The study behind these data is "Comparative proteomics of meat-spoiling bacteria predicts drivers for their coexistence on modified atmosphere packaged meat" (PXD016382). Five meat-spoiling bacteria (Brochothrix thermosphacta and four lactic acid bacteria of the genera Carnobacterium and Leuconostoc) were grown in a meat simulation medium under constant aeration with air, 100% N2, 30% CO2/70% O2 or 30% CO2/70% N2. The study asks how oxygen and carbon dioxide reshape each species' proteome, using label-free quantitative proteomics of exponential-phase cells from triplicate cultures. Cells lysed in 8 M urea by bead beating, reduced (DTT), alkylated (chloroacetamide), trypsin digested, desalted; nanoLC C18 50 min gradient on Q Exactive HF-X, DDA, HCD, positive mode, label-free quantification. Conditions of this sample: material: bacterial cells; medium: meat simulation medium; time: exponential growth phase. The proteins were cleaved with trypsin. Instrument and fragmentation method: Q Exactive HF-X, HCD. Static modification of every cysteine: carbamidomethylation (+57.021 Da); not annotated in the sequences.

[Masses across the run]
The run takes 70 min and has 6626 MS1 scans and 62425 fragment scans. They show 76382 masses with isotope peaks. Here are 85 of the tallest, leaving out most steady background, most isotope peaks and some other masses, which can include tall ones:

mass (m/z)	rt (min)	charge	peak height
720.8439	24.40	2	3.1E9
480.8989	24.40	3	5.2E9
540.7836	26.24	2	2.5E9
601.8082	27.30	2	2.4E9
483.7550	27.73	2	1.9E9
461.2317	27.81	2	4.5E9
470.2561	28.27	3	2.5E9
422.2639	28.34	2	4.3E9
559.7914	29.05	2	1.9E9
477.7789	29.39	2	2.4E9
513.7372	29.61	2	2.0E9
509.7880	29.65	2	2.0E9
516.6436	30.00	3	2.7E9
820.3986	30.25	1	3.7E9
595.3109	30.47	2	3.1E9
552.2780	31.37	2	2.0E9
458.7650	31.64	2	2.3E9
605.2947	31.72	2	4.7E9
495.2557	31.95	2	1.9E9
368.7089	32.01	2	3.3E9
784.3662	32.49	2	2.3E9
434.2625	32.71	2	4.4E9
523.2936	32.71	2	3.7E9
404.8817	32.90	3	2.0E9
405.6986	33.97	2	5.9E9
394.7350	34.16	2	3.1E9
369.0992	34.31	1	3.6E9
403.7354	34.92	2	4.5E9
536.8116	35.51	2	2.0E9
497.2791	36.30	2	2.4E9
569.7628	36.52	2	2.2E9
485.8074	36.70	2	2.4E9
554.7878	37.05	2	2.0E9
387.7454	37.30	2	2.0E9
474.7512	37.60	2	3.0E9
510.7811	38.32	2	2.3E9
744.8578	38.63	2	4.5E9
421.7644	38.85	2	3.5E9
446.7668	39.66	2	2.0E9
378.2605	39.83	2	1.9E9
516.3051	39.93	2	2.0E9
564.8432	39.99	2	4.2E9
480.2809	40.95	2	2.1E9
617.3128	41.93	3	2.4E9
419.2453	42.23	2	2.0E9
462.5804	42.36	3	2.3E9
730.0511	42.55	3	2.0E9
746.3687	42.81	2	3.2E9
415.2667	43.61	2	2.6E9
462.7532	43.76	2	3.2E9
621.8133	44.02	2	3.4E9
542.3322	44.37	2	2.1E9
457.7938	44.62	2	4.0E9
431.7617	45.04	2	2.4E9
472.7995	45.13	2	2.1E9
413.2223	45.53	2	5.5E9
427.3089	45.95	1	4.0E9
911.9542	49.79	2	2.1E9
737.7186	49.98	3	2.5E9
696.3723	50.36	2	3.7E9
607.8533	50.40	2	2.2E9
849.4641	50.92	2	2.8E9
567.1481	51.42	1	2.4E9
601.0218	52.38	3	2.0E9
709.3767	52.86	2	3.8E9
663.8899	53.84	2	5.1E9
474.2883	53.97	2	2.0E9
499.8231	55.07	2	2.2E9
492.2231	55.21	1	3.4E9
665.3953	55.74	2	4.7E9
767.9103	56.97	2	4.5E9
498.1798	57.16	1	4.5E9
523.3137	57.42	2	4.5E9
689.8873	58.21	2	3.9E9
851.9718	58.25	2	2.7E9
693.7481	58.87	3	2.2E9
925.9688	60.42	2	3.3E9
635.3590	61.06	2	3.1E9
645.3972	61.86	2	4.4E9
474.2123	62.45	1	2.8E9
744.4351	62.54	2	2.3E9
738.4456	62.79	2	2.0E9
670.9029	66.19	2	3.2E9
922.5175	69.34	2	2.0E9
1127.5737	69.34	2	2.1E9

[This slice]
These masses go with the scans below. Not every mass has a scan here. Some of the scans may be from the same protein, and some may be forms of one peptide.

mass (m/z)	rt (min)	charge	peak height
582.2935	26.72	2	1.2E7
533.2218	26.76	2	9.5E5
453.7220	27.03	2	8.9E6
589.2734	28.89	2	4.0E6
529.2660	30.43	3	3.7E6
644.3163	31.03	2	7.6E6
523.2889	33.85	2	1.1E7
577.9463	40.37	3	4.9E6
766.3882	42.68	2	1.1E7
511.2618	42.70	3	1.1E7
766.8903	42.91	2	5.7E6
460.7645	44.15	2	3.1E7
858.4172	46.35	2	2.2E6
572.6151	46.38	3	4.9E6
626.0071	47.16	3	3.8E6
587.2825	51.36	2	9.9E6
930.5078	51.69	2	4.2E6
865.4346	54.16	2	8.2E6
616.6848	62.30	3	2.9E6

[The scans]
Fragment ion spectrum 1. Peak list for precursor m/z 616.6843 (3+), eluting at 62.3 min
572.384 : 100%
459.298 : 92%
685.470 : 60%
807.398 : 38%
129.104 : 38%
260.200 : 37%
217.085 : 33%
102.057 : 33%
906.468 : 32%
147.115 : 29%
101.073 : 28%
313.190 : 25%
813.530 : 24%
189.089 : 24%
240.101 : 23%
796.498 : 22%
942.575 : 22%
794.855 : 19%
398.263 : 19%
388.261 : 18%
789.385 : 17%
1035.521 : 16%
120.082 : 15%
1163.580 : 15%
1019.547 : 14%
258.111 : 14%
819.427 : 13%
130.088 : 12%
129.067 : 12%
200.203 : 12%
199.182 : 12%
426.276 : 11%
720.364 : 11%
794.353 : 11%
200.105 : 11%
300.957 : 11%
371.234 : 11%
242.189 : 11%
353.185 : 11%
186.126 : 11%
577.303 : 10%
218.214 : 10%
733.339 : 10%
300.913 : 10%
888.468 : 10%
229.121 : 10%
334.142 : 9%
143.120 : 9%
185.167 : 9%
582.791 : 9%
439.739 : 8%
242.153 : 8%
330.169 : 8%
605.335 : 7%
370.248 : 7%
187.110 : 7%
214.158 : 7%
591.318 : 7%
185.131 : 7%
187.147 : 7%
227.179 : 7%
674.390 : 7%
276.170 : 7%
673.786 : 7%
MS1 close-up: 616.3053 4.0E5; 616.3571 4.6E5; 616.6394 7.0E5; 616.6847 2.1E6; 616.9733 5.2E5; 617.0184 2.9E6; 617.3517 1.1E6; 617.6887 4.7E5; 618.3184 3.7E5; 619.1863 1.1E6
Match: SELKFDSVEQLIAQLK
Reliability: 0.99
Alternative assignments: none
Protein: Riboflavin biosynthesis protein (ribF, A0AAW9JS48)
What each peak is: 147.115 [y(1)], 260.200 [y(2)], 388.261 [y(3)], 459.298 [y(4)], 572.384 [y(5)], 685.470 [y(6)], 813.530 [y(7)], 942.575 [y(8)], 217.085 [b(2)], 330.169 [b(3)], 605.335 [b(5)], 720.364 [b(6)], 807.398 [b(7)], 906.468 [b(8)], 1035.521 [b(9)], 1163.580 [b(10)], 129.104 [y(1)-H2O], 130.088 [y(1)-NH3], 242.189 [y(2)-H2O], 370.248 [y(3)-H2O], 371.234 [y(3)-NH3], 796.498 [y(7)-NH3], 789.385 [b(7)-H2O], 189.089 [a(2)], 185.131 [internal-IA], 187.110 [internal-SV], 199.182 [internal-LI-CO], 200.105 [internal-AQ], 214.158 [internal-QL-CO], 227.179 [internal-LI], 229.121 [internal-VE], 240.101 [internal-EQ-H2O], 242.153 [internal-QL], 258.111 [internal-EQ], 313.190 [internal-IAQ], 426.276 [internal-QLIA], 101.073 [imm Q], 102.057 [imm E], 120.082 [imm F]

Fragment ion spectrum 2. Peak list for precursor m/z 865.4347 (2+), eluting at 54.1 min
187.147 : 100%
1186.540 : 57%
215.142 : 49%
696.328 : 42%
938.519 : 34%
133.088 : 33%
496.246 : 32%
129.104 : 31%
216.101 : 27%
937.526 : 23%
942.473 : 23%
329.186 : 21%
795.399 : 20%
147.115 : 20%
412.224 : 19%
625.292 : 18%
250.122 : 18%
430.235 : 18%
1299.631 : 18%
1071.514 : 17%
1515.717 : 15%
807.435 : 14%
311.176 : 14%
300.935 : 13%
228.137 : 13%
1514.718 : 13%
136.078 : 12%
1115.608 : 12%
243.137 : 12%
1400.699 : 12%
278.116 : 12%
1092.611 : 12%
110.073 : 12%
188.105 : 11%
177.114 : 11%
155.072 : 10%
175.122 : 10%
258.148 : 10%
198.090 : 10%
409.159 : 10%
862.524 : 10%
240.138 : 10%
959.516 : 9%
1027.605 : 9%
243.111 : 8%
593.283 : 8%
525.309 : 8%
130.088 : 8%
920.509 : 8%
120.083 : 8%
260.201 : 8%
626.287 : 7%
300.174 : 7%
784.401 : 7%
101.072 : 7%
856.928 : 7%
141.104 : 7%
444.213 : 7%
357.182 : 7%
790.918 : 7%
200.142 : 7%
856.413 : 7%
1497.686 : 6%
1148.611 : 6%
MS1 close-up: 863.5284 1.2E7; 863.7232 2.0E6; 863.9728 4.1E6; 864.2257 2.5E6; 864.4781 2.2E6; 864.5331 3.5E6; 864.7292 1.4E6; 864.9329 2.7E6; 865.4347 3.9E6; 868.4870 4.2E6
Match: TLNTLDEFVAEGYEK via the M+1 peak
Reliability: 0.99
Alternative assignments: none
Protein: Helix-turn-helix transcriptional regulator (RAK27_02745, A0AAW9JPQ9)
What each peak is: 147.115 [y(1)], 496.246 [y(4)], 625.292 [y(5)], 696.328 [y(6)], 795.399 [y(7)], 942.473 [y(8)], 1071.514 [y(9)], 1186.540 [y(10)], 1299.631 [y(11)], 1514.718 [y(13)], 215.142 [b(2)], 329.186 [b(3)], 430.235 [b(4)], 129.104 [y(1)-H2O], 130.088 [y(1)-NH3], 258.148 [y(2)-H2O], 1497.686 [y(13)-NH3], 311.176 [b(3)-H2O], 412.224 [b(4)-H2O], 525.309 [b(5)-H2O], 187.147 [a(2)], 856.413 [prec-NH3²⁺], 188.105 [internal-NT-CO], 198.090 [internal-NT-H2O], 200.142 [internal-LN-CO], 216.101 [internal-NT], 228.137 [internal-LN], 357.182 [internal-VAEG], 444.213 [internal-NTLD], 120.083 [imm F], 136.078 [imm Y], 1515.717 [y(13) M+1]

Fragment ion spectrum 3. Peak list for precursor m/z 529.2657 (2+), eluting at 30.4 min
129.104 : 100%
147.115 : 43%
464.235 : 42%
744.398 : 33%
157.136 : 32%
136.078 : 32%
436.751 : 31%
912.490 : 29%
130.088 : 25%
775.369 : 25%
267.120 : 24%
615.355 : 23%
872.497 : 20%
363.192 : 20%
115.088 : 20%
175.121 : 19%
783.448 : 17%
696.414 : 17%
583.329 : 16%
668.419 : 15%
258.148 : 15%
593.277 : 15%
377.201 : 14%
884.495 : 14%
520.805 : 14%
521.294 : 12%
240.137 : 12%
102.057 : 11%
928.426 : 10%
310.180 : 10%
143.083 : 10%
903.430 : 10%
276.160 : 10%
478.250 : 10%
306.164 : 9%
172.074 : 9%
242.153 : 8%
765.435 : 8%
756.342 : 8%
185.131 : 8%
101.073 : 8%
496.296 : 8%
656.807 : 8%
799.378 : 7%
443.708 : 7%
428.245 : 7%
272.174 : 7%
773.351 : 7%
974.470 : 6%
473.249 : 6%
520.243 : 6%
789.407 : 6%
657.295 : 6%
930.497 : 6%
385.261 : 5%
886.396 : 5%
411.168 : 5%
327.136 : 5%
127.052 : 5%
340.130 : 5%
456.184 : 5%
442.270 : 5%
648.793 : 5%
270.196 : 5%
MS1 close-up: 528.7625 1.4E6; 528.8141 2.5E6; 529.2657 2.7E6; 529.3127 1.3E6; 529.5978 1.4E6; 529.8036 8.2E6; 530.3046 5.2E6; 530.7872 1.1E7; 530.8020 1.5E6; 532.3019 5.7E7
Match: KEYYYYK via the M+1 peak
Reliability: 0.98
Alternative assignments: none
Protein: Helix-turn-helix transcriptional regulator (RAK27_02745, A0AAW9JPQ9)
What each peak is: 147.115 [y(1)], 310.180 [y(2)], 473.249 [y(3)], 799.378 [y(5)], 928.426 [y(6)], 258.148 [b(2)], 129.104 [y(1)-H2O], 130.088 [y(1)-NH3], 240.137 [b(2)-H2O], 520.243 [prec-NH3²⁺], 102.057 [imm E], 136.078 [imm Y]

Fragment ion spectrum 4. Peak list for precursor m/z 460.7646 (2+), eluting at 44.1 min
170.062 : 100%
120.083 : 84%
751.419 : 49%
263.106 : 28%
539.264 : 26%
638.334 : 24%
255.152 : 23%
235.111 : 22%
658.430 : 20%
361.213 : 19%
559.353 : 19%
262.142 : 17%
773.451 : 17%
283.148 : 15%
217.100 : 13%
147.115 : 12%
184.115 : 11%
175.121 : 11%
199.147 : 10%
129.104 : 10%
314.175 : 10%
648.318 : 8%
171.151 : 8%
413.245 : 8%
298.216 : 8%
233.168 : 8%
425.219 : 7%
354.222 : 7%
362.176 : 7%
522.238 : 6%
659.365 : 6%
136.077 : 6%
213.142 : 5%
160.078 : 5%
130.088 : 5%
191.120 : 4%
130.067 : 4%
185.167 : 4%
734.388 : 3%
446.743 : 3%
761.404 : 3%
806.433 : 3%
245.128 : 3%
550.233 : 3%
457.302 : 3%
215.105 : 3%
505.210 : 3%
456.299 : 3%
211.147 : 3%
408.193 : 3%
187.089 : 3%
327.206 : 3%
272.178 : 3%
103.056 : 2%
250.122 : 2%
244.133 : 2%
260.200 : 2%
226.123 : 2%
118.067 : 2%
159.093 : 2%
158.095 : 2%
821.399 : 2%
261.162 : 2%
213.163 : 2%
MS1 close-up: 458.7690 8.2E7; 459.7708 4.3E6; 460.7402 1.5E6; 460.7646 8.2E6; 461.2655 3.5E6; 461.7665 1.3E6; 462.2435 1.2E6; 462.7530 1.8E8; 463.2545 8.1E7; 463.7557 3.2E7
Match: FDVVVVDK
Reliability: 0.99
Alternative assignments: none
Protein: Riboflavin biosynthesis protein (ribF, A0AAW9JS48)
What each peak is: 147.115 [y(1)], 262.142 [y(2)], 361.213 [y(3)], 559.353 [y(5)], 773.451 [y(7)], 263.106 [b(2)], 362.176 [b(3)], 129.104 [y(1)-H2O], 130.088 [y(1)-NH3], 244.133 [y(2)-H2O], 235.111 [a(2)], 298.216 [internal-VVV], 314.175 [internal-DVV], 413.245 [internal-DVVV], 120.083 [imm F]

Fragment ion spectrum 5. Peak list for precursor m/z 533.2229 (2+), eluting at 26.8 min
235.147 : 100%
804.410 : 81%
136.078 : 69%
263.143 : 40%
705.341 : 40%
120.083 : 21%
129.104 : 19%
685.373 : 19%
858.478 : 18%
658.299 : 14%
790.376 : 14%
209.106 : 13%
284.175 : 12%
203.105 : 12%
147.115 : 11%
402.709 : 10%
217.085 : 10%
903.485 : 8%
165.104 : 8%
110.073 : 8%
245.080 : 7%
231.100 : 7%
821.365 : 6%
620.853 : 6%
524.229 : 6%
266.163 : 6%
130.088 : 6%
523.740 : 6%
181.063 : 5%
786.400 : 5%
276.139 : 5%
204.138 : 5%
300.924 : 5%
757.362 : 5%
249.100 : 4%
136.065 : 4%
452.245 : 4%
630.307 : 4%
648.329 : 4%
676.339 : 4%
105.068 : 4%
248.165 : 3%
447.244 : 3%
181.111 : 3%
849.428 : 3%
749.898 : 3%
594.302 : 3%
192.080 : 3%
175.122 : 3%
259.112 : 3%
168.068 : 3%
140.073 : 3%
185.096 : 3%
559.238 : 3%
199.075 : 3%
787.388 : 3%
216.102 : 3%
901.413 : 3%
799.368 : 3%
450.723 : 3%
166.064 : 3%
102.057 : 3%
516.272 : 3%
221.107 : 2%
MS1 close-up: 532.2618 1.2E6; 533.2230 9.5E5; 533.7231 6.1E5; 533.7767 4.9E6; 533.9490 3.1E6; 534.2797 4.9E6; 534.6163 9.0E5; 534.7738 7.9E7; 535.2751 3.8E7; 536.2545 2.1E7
Match: DEYSNM[Oxidation]YK
Reliability: 0.85
Alternative assignments: anything else, probability 0.15
Protein: MarR family winged helix-turn-helix transcriptional regulator (RAK27_03395, A0AAW9K5T4)
What each peak is: 147.115 [y(1)], 658.299 [y(5)], 821.365 [y(6)], 245.080 [b(2)], 130.088 [y(1)-NH3], 217.085 [a(2)], 136.078 [imm Y]

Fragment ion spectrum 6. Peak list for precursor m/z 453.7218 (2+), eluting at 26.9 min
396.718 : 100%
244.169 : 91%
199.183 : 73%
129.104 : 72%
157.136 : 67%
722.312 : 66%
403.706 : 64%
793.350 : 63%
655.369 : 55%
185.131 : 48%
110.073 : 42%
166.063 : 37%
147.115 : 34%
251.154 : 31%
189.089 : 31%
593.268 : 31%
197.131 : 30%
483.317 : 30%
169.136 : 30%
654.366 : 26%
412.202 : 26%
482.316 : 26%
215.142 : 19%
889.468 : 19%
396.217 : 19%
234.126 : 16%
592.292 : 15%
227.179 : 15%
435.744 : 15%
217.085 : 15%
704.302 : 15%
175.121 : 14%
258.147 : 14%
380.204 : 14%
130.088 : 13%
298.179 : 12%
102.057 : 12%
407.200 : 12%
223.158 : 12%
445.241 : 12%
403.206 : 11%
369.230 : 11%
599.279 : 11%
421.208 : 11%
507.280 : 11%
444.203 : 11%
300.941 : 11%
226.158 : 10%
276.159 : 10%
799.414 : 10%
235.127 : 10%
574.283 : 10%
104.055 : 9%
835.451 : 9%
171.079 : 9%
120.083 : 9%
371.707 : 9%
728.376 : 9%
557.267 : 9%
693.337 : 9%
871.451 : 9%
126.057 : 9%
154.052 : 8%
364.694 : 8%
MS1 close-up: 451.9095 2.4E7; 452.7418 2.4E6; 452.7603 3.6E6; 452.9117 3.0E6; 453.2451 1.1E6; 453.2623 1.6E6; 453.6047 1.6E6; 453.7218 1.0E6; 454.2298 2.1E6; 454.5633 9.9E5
Match: LAEGEMEK
Reliability: 0.99
Alternative assignments: none
Protein: Riboflavin biosynthesis protein (ribF, A0AAW9JS48)
What each peak is: 147.115 [y(1)], 276.159 [y(2)], 407.200 [y(3)], 593.268 [y(5)], 722.312 [y(6)], 793.350 [y(7)], 185.131 [b(2)], 129.104 [y(1)-H2O], 130.088 [y(1)-NH3], 258.147 [y(2)-H2O], 704.302 [y(6)-H2O], 157.136 [a(2)], 102.057 [imm E], 104.055 [imm M]

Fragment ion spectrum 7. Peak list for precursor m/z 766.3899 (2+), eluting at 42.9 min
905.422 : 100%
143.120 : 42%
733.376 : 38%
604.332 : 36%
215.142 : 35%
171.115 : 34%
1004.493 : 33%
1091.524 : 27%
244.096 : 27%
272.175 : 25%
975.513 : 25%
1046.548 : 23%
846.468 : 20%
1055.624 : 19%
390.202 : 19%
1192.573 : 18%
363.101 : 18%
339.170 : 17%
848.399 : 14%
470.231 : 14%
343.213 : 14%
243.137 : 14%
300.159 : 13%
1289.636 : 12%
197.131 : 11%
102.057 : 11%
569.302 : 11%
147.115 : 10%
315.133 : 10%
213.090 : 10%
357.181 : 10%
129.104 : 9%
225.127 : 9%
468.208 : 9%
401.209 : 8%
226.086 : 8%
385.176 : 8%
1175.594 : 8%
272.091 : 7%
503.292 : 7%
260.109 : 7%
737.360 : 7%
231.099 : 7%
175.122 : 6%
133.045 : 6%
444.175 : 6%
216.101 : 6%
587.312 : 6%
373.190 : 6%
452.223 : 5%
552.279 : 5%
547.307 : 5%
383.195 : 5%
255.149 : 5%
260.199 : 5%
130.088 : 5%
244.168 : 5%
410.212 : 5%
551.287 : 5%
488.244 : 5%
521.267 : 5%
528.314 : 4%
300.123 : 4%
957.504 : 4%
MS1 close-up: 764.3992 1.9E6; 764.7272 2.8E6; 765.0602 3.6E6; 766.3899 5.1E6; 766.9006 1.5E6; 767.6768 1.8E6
Match: EINEAELETINEK
Reliability: 0.99
Alternative assignments: none
Protein: Helix-turn-helix transcriptional regulator (RAK27_02745, A0AAW9JPQ9)
What each peak is: 147.115 [y(1)], 390.202 [y(3)], 503.292 [y(4)], 604.332 [y(5)], 733.376 [y(6)], 846.468 [y(7)], 975.513 [y(8)], 1046.548 [y(9)], 1175.594 [y(10)], 1289.636 [y(11)], 243.137 [b(2)], 357.181 [b(3)], 129.104 [y(1)-H2O], 130.088 [y(1)-NH3], 587.312 [y(5)-NH3], 957.504 [y(8)-H2O], 225.127 [b(2)-H2O], 339.170 [b(3)-H2O], 102.057 [a(1)], 215.142 [a(2)], 315.133 [internal-NEA], 444.175 [internal-NEAE]

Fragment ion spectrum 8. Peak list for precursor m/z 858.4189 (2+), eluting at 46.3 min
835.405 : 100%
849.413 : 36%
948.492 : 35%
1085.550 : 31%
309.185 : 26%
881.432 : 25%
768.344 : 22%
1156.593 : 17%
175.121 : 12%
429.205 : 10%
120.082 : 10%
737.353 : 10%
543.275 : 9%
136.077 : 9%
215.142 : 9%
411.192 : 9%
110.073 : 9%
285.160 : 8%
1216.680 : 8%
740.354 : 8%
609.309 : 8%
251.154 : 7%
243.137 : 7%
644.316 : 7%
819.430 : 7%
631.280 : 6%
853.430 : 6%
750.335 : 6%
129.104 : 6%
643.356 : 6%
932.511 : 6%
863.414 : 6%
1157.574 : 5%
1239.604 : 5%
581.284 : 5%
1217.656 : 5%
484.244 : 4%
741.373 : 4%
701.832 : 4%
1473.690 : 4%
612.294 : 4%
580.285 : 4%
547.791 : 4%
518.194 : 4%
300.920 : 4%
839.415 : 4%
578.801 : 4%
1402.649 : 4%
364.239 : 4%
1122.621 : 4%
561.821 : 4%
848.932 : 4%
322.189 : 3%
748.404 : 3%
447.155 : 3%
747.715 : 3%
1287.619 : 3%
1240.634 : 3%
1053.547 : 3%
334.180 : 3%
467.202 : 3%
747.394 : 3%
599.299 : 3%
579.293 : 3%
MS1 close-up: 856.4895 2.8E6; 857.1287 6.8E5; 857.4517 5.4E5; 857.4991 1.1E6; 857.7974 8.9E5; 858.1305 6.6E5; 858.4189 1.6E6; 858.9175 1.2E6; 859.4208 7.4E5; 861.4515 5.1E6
Match: EIADMAHLPEYAAER
Reliability: 0.99
Alternative assignments: none
Protein: Riboflavin biosynthesis protein (ribF, A0AAW9JS48)
What each peak is: 175.121 [y(1)], 609.309 [y(5)], 835.405 [y(7)], 948.492 [y(8)], 1085.550 [y(9)], 543.275 [y(9)²⁺], 1156.593 [y(10)], 578.801 [y(10)²⁺], 1287.619 [y(11)], 644.316 [y(11)²⁺], 1402.649 [y(12)], 701.832 [y(12)²⁺], 1473.690 [y(13)], 737.353 [y(13)²⁺], 243.137 [b(2)], 429.205 [b(4)], 631.280 [b(6)], 768.344 [b(7)], 881.432 [b(8)], 411.192 [b(4)-H2O], 750.335 [b(7)-H2O], 863.414 [b(8)-H2O], 215.142 [a(2)], 740.354 [a(7)], 853.430 [a(8)], 849.413 [prec-H2O²⁺], 251.154 [internal-HL], 322.189 [internal-AHL], 110.073 [imm H], 136.077 [imm Y]

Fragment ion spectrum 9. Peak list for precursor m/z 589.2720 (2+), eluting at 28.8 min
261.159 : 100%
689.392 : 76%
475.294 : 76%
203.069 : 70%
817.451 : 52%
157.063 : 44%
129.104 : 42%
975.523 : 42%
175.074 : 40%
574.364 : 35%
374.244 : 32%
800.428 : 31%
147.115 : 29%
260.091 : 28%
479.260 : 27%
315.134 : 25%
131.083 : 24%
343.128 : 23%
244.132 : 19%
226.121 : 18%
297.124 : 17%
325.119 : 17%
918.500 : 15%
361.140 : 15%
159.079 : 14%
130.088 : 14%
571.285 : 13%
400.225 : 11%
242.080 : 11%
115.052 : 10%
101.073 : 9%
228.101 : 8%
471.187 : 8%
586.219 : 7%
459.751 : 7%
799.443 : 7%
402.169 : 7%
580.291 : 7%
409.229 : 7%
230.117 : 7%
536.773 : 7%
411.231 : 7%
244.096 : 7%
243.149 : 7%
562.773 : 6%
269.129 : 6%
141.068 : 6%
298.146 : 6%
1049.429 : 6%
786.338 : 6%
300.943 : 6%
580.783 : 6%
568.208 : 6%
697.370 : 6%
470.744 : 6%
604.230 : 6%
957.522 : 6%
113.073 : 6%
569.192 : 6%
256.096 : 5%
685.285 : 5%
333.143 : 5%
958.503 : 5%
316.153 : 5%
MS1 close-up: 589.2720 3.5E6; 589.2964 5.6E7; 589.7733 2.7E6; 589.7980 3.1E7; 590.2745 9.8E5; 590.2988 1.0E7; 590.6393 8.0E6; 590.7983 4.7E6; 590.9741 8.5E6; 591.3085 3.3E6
Match: KDEYSNMYK
Reliability: 0.90
Alternative assignments: none
Protein: MarR family winged helix-turn-helix transcriptional regulator (RAK27_03395, A0AAW9K5T4)
What each peak is: 147.115 [y(1)], 1049.429 [y(8)], 244.132 [b(2)], 130.088 [y(1)-NH3], 226.121 [b(2)-H2O]

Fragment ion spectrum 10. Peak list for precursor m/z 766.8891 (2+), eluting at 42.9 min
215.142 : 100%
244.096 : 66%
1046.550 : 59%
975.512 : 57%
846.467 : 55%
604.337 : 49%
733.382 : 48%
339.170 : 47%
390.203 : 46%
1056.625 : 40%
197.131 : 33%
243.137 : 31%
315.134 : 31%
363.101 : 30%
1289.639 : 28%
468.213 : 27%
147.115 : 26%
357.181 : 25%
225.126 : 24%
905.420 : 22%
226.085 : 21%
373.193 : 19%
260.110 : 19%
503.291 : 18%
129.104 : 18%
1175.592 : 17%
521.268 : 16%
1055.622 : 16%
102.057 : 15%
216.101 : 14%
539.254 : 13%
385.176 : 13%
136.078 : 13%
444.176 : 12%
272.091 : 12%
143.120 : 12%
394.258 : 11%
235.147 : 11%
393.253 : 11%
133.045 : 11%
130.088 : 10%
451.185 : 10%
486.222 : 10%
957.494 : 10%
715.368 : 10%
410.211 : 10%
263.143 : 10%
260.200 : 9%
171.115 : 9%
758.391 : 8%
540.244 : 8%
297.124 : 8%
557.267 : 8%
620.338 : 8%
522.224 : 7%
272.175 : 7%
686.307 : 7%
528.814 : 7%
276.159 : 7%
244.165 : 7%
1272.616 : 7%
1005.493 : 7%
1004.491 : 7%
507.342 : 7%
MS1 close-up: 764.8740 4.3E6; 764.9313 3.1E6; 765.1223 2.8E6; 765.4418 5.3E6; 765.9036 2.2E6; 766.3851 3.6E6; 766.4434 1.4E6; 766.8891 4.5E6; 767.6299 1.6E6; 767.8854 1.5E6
Match: EINEAELETINEK via the M+1 peak
Reliability: 0.99
Alternative assignments: none
Protein: Helix-turn-helix transcriptional regulator (RAK27_02745, A0AAW9JPQ9)
What each peak is: 147.115 [y(1)], 276.159 [y(2)], 390.203 [y(3)], 503.291 [y(4)], 604.337 [y(5)], 733.382 [y(6)], 846.467 [y(7)], 975.512 [y(8)], 1046.550 [y(9)], 1175.592 [y(10)], 1289.639 [y(11)], 243.137 [b(2)], 357.181 [b(3)], 486.222 [b(4)], 557.267 [b(5)], 686.307 [b(6)], 129.104 [y(1)-H2O], 130.088 [y(1)-NH3], 715.368 [y(6)-H2O], 957.494 [y(8)-H2O], 1272.616 [y(11)-NH3], 225.126 [b(2)-H2O], 339.170 [b(3)-H2O], 468.213 [b(4)-H2O], 539.254 [b(5)-H2O], 102.057 [a(1)], 215.142 [a(2)], 216.101 [internal-NE-CO], 226.085 [internal-NE-H2O], 244.096 [internal-NE], 297.124 [internal-NEA-H2O], 315.134 [internal-NEA], 444.176 [internal-NEAE]

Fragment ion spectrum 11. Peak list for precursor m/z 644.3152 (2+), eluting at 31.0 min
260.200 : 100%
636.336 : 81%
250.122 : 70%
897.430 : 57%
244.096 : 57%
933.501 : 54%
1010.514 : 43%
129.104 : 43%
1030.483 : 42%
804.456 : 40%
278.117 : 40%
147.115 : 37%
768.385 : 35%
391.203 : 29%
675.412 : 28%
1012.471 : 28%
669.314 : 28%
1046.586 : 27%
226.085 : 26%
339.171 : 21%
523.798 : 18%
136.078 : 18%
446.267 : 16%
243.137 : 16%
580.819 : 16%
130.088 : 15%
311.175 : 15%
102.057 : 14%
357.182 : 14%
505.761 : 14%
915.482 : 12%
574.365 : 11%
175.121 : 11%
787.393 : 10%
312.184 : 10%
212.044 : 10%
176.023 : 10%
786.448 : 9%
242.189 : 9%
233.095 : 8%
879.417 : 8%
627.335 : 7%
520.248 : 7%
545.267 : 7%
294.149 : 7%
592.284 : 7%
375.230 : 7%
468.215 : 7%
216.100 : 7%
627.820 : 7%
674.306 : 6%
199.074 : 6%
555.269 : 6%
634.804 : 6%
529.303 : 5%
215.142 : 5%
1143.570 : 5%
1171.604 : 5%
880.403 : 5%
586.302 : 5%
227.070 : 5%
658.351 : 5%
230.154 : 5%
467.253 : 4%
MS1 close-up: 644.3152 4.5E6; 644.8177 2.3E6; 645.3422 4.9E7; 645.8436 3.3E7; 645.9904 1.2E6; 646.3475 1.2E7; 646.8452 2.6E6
Match: NYLEVNNEHR
Reliability: 0.99
Alternative assignments: none
Protein: MarR family winged helix-turn-helix transcriptional regulator (RAK27_03395, A0AAW9K5T4)
What each peak is: 175.121 [y(1)], 312.184 [y(2)], 555.269 [y(4)], 669.314 [y(5)], 768.385 [y(6)], 897.430 [y(7)], 1010.514 [y(8)], 505.761 [y(8)²⁺], 278.117 [b(2)], 391.203 [b(3)], 520.248 [b(4)], 879.417 [y(7)-H2O], 880.403 [y(7)-NH3], 250.122 [a(2)], 102.057 [imm E], 136.078 [imm Y]

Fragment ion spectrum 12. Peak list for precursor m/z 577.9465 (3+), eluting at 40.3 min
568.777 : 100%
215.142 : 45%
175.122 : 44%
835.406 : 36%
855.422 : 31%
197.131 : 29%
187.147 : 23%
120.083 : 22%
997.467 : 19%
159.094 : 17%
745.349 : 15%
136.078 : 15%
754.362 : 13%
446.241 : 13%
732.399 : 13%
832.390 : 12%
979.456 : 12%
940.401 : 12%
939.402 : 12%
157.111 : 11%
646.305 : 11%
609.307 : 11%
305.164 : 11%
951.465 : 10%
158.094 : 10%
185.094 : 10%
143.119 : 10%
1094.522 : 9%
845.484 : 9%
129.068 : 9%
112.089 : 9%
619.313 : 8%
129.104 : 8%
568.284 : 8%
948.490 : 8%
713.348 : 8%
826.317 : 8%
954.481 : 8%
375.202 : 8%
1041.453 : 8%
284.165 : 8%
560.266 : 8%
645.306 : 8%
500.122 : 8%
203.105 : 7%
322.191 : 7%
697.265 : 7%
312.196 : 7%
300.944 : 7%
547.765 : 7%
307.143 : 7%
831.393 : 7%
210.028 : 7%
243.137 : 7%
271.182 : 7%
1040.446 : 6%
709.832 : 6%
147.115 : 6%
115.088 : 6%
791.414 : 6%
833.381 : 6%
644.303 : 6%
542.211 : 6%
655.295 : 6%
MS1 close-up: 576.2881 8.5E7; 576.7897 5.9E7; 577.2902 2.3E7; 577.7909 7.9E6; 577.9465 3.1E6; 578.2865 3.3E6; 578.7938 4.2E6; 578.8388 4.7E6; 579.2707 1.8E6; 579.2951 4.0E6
Relative to scan 8, the neutral mass is about 15.99 Da heavier. Recurring here: that scan's b(2), y(1), y(5), y(7) and y(8). Moved by the same mass, divided by the ion's charge: that scan's y(12)²⁺ to 709.832, y(13)²⁺ to 745.349.
Match: EIADM[Oxidation]AHLPEYAAER
Reliability: 0.99
Alternative assignments: none
Protein: Riboflavin biosynthesis protein (ribF, A0AAW9JS48)
What each peak is: 175.122 [y(1)], 375.202 [y(3)], 446.241 [y(4)], 609.307 [y(5)], 835.406 [y(7)], 948.490 [y(8)], 709.832 [y(12)²⁺], 745.349 [y(13)²⁺], 243.137 [b(2)], 157.111 [y(1)-H2O], 158.094 [y(1)-NH3], 713.348 [y(13)-CH4SO²⁺], 215.142 [a(2)], 322.191 [internal-AHL], 112.089 [imm R-NH3], 136.078 [imm Y]
Further peaks fit a co-eluting peptide: TPLIISGQAEK, charge 2, m/z 578.84; its peaks: 147.115 [y(1)], 312.196 [b(3)], 619.313 [y(6)], 732.399 [y(7)], 845.484 [y(8)]

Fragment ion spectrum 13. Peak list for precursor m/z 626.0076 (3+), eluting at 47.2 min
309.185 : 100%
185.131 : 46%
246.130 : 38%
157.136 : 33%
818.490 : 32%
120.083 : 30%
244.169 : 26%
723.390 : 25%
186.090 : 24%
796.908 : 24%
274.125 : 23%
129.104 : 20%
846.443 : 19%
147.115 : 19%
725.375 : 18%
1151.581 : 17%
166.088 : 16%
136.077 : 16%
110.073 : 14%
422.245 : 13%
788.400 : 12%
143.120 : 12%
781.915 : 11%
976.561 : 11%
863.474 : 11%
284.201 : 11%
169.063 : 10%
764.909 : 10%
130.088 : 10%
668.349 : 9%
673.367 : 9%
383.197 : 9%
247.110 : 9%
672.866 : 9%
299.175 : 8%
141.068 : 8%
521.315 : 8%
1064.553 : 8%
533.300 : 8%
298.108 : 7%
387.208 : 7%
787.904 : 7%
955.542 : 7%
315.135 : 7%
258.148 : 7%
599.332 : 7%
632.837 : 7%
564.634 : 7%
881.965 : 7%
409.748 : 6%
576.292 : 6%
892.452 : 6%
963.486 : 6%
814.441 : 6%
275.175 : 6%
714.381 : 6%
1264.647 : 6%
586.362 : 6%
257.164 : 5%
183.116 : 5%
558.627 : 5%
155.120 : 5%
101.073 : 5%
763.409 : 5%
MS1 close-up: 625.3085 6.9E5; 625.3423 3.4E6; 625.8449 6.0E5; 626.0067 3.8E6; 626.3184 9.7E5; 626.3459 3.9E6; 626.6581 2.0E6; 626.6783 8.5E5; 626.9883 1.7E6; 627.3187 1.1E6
Match: LAVM[Oxidation]TFNQHPSIVFQK
Reliability: 0.99
Alternative assignments: none
Protein: Riboflavin biosynthesis protein (ribF, A0AAW9JS48)
What each peak is: 147.115 [y(1)], 275.175 [y(2)], 422.245 [y(3)], 521.315 [y(4)], 818.490 [y(7)], 409.748 [y(7)²⁺], 955.542 [y(8)], 599.332 [y(10)²⁺], 672.866 [y(11)²⁺], 723.390 [y(12)²⁺], 796.908 [y(13)²⁺], 846.443 [y(14)²⁺], 564.634 [y(14)³⁺], 881.965 [y(15)²⁺], 185.131 [b(2)], 284.201 [b(3)], 129.104 [y(1)-H2O], 130.088 [y(1)-NH3], 257.164 [y(2)-H2O], 258.148 [y(2)-NH3], 533.300 [y(9)-H2O²⁺], 714.381 [y(12)-H2O²⁺], 764.909 [y(13)-CH4SO²⁺], 787.904 [y(13)-H2O²⁺], 788.400 [y(13)-NH3²⁺], 814.441 [y(14)-CH4SO²⁺], 157.136 [a(2)], 101.073 [imm Q], 110.073 [imm H], 120.083 [imm F], 673.367 [y(11)²⁺ M+1]

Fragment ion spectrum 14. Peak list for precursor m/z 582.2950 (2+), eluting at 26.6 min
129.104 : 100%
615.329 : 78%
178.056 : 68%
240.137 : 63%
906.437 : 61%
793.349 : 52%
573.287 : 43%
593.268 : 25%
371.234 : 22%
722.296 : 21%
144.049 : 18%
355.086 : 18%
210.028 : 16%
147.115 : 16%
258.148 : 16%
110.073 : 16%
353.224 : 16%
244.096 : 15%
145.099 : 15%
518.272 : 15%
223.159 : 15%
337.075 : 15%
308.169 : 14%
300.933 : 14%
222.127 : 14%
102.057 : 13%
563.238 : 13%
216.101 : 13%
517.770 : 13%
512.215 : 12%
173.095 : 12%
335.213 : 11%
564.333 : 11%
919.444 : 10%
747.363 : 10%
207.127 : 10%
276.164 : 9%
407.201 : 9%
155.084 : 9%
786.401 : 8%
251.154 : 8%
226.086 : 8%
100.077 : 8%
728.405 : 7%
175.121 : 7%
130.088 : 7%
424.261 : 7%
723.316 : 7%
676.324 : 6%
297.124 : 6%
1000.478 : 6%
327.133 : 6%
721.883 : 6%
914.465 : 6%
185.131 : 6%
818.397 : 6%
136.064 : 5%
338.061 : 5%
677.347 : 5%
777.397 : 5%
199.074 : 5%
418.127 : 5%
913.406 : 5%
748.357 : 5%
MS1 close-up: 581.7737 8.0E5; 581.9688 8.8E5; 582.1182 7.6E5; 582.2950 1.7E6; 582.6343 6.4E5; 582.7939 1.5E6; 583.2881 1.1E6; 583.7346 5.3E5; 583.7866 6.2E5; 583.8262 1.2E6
Relative to scan 6, the neutral mass is about 257.15 Da heavier. Shared peaks include scan 6's y(1), y(3), y(5) and y(7).
Match: EKLAEGEMEK
Reliability: 0.99
Alternative assignments: none
Protein: Riboflavin biosynthesis protein (ribF, A0AAW9JS48)
What each peak is: 147.115 [y(1)], 407.201 [y(3)], 593.268 [y(5)], 793.349 [y(7)], 906.437 [y(8)], 517.770 [y(9)²⁺], 258.148 [b(2)], 371.234 [b(3)], 129.104 [y(1)-H2O], 130.088 [y(1)-NH3], 240.137 [b(2)-H2O], 353.224 [b(3)-H2O], 424.261 [b(4)-H2O], 102.057 [a(1)], 573.287 [prec-H2O²⁺], 518.272 [y(9)²⁺ M+1]

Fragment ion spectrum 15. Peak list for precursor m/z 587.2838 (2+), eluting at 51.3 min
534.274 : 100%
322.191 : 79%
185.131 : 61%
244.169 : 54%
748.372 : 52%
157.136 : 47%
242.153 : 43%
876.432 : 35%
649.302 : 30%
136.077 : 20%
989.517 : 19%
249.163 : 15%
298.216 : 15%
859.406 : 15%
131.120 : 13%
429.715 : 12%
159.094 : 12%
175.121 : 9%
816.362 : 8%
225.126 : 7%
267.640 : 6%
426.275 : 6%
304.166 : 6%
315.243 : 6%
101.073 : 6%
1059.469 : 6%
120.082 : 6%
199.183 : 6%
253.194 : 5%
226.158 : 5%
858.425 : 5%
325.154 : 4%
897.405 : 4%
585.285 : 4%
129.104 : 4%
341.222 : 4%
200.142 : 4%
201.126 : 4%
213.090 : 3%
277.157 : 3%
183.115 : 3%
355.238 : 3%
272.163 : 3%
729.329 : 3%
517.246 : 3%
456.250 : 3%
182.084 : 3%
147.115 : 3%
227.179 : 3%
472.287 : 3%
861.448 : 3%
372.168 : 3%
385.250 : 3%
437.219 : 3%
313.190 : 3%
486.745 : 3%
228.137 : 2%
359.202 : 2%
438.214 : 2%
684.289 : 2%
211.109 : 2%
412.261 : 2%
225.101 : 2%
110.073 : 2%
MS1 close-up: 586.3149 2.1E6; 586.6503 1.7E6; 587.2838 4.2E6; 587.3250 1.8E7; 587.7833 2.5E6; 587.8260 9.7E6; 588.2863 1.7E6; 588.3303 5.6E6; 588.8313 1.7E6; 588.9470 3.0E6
Match: LYNVSHFMY
Reliability: 0.80
Alternative assignments: anything else, probability 0.20
Protein: Helix-turn-helix transcriptional regulator (RAK27_02745, A0AAW9JPQ9), if the peptide is right
What each peak is: 182.084 [y(1)], 684.289 [y(5)], 897.405 [y(7)], 277.157 [b(2)], 249.163 [a(2)], 110.073 [imm H], 120.082 [imm F], 136.077 [imm Y]

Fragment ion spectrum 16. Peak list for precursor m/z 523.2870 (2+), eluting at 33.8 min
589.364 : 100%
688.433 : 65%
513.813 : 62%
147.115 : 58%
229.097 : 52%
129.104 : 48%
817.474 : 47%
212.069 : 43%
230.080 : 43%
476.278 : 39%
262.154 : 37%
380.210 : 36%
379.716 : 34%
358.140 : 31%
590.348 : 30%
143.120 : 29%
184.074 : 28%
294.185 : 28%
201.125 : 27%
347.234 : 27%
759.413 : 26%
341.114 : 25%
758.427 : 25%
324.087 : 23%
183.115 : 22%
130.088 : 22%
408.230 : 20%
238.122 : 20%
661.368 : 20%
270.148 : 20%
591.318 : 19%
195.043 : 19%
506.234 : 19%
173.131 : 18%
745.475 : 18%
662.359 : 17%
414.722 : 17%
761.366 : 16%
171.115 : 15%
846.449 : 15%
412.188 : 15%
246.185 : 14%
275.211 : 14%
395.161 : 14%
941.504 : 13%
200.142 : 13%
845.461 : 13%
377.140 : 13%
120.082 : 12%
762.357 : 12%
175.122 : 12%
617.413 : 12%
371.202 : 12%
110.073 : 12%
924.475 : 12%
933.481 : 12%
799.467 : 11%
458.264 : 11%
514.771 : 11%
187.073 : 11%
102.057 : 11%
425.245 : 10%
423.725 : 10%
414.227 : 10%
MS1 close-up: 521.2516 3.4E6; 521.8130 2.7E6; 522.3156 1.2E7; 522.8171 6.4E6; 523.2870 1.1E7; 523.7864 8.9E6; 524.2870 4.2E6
Match: NNEVIETVK
Reliability: 0.99
Alternative assignments: none
Protein: Helix-turn-helix transcriptional regulator (RAK27_02745, A0AAW9JPQ9)
What each peak is: 147.115 [y(1)], 246.185 [y(2)], 347.234 [y(3)], 476.278 [y(4)], 589.364 [y(5)], 688.433 [y(6)], 817.474 [y(7)], 229.097 [b(2)], 358.140 [b(3)], 129.104 [y(1)-H2O], 130.088 [y(1)-NH3], 458.264 [y(4)-H2O], 799.467 [y(7)-H2O], 212.069 [b(2)-NH3], 341.114 [b(3)-NH3], 514.771 [prec-NH3²⁺], 102.057 [imm E]

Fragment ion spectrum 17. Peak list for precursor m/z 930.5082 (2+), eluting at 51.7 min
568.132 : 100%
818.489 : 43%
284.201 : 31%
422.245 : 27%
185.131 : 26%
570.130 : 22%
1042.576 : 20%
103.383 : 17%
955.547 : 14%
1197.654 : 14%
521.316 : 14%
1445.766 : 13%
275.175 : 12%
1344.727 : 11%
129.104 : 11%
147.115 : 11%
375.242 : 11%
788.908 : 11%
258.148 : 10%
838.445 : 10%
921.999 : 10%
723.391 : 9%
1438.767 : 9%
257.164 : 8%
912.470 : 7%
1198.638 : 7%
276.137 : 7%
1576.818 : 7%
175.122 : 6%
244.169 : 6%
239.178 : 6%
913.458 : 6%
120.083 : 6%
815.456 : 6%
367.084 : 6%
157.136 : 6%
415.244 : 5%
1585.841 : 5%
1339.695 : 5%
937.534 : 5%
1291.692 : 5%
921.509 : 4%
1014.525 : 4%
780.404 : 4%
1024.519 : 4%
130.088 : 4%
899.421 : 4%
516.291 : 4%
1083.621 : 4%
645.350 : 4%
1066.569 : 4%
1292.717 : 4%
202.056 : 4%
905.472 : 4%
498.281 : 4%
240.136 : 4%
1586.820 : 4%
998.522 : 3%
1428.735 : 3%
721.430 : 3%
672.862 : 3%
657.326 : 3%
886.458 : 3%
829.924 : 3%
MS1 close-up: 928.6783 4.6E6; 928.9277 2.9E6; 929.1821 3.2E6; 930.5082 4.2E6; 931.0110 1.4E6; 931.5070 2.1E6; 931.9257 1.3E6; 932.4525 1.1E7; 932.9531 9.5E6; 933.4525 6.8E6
Relative to scan 13, the neutral mass is about 16.00 Da lighter. Shared peaks include scan 13's y(1), y(2), y(3), y(4), y(7), y(8), y(11)²⁺ and y(12)²⁺. Moved by the same mass, divided by the ion's charge: that scan's y(13)²⁺ to 788.908, y(14)²⁺ to 838.445.
Match: LAVMTFNQHPSIVFQK
Reliability: 0.99
Alternative assignments: none
Protein: Riboflavin biosynthesis protein (ribF, A0AAW9JS48)
What each peak is: 147.115 [y(1)], 275.175 [y(2)], 422.245 [y(3)], 521.316 [y(4)], 721.430 [y(6)], 818.489 [y(7)], 955.547 [y(8)], 1197.654 [y(10)], 1344.727 [y(11)], 672.862 [y(11)²⁺], 1445.766 [y(12)], 723.391 [y(12)²⁺], 1576.818 [y(13)], 788.908 [y(13)²⁺], 838.445 [y(14)²⁺], 185.131 [b(2)], 284.201 [b(3)], 415.244 [b(4)], 516.291 [b(5)], 905.472 [b(8)], 1339.695 [b(12)], 1438.767 [b(13)], 1585.841 [b(14)], 129.104 [y(1)-H2O], 130.088 [y(1)-NH3], 257.164 [y(2)-H2O], 258.148 [y(2)-NH3], 937.534 [y(8)-H2O], 1428.735 [y(12)-NH3], 780.404 [y(13)-NH3²⁺], 498.281 [b(5)-H2O], 645.350 [b(6)-H2O], 1024.519 [b(9)-H2O], 157.136 [a(2)], 921.509 [prec-H2O²⁺], 921.999 [prec-NH3²⁺], 276.137 [internal-FQ], 120.083 [imm F]

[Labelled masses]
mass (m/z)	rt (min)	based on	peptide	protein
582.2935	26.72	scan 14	EKLAEGEMEK	ribF
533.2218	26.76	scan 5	DEYSNM[Oxidation]YK	MarR family winged helix-turn-helix transcriptional regulator (A0AAW9K5T4)
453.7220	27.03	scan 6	LAEGEMEK	ribF
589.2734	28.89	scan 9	KDEYSNMYK	MarR family winged helix-turn-helix transcriptional regulator (A0AAW9K5T4)
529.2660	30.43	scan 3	KEYYYYK via the M+1 peak	Helix-turn-helix transcriptional regulator (A0AAW9JPQ9)
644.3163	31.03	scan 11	NYLEVNNEHR	MarR family winged helix-turn-helix transcriptional regulator (A0AAW9K5T4)
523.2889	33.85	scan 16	NNEVIETVK	Helix-turn-helix transcriptional regulator (A0AAW9JPQ9)
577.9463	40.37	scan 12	EIADM[Oxidation]AHLPEYAAER	ribF
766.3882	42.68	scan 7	EINEAELETINEK	Helix-turn-helix transcriptional regulator (A0AAW9JPQ9)
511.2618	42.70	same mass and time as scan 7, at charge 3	EINEAELETINEK	Helix-turn-helix transcriptional regulator (A0AAW9JPQ9)
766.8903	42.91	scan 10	EINEAELETINEK via the M+1 peak	Helix-turn-helix transcriptional regulator (A0AAW9JPQ9)
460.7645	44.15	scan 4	FDVVVVDK	ribF
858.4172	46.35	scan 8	EIADMAHLPEYAAER	ribF
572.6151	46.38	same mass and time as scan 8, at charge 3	EIADMAHLPEYAAER	ribF
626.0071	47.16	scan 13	LAVM[Oxidation]TFNQHPSIVFQK	ribF
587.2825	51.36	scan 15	LYNVSHFMY (uncertain)	Helix-turn-helix transcriptional regulator (A0AAW9JPQ9), if the peptide is right
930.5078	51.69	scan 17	LAVMTFNQHPSIVFQK	ribF
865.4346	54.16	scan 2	TLNTLDEFVAEGYEK via the M+1 peak	Helix-turn-helix transcriptional regulator (A0AAW9JPQ9)
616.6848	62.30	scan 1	SELKFDSVEQLIAQLK	ribF

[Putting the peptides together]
- Scans 1, 4, 6, 8, 12, 13, 14 and 17: 6 peptides of Riboflavin biosynthesis protein (ribF, A0AAW9JS48). These scans cover residues 52-67, 136-158, 173-182 and 285-300 of its 314 residues.
- Scans 2, 3, 7, 10 and 16: 4 peptides of Helix-turn-helix transcriptional regulator (RAK27_02745, A0AAW9JPQ9). These scans cover residues 97-116, 177-191 and 273-281 of its 294 residues. Scan 15 may belong here too.
- Scans 5, 9 and 11: 3 peptides of MarR family winged helix-turn-helix transcriptional regulator (RAK27_03395, A0AAW9K5T4). These scans cover residues 151-169 of its 171 residues.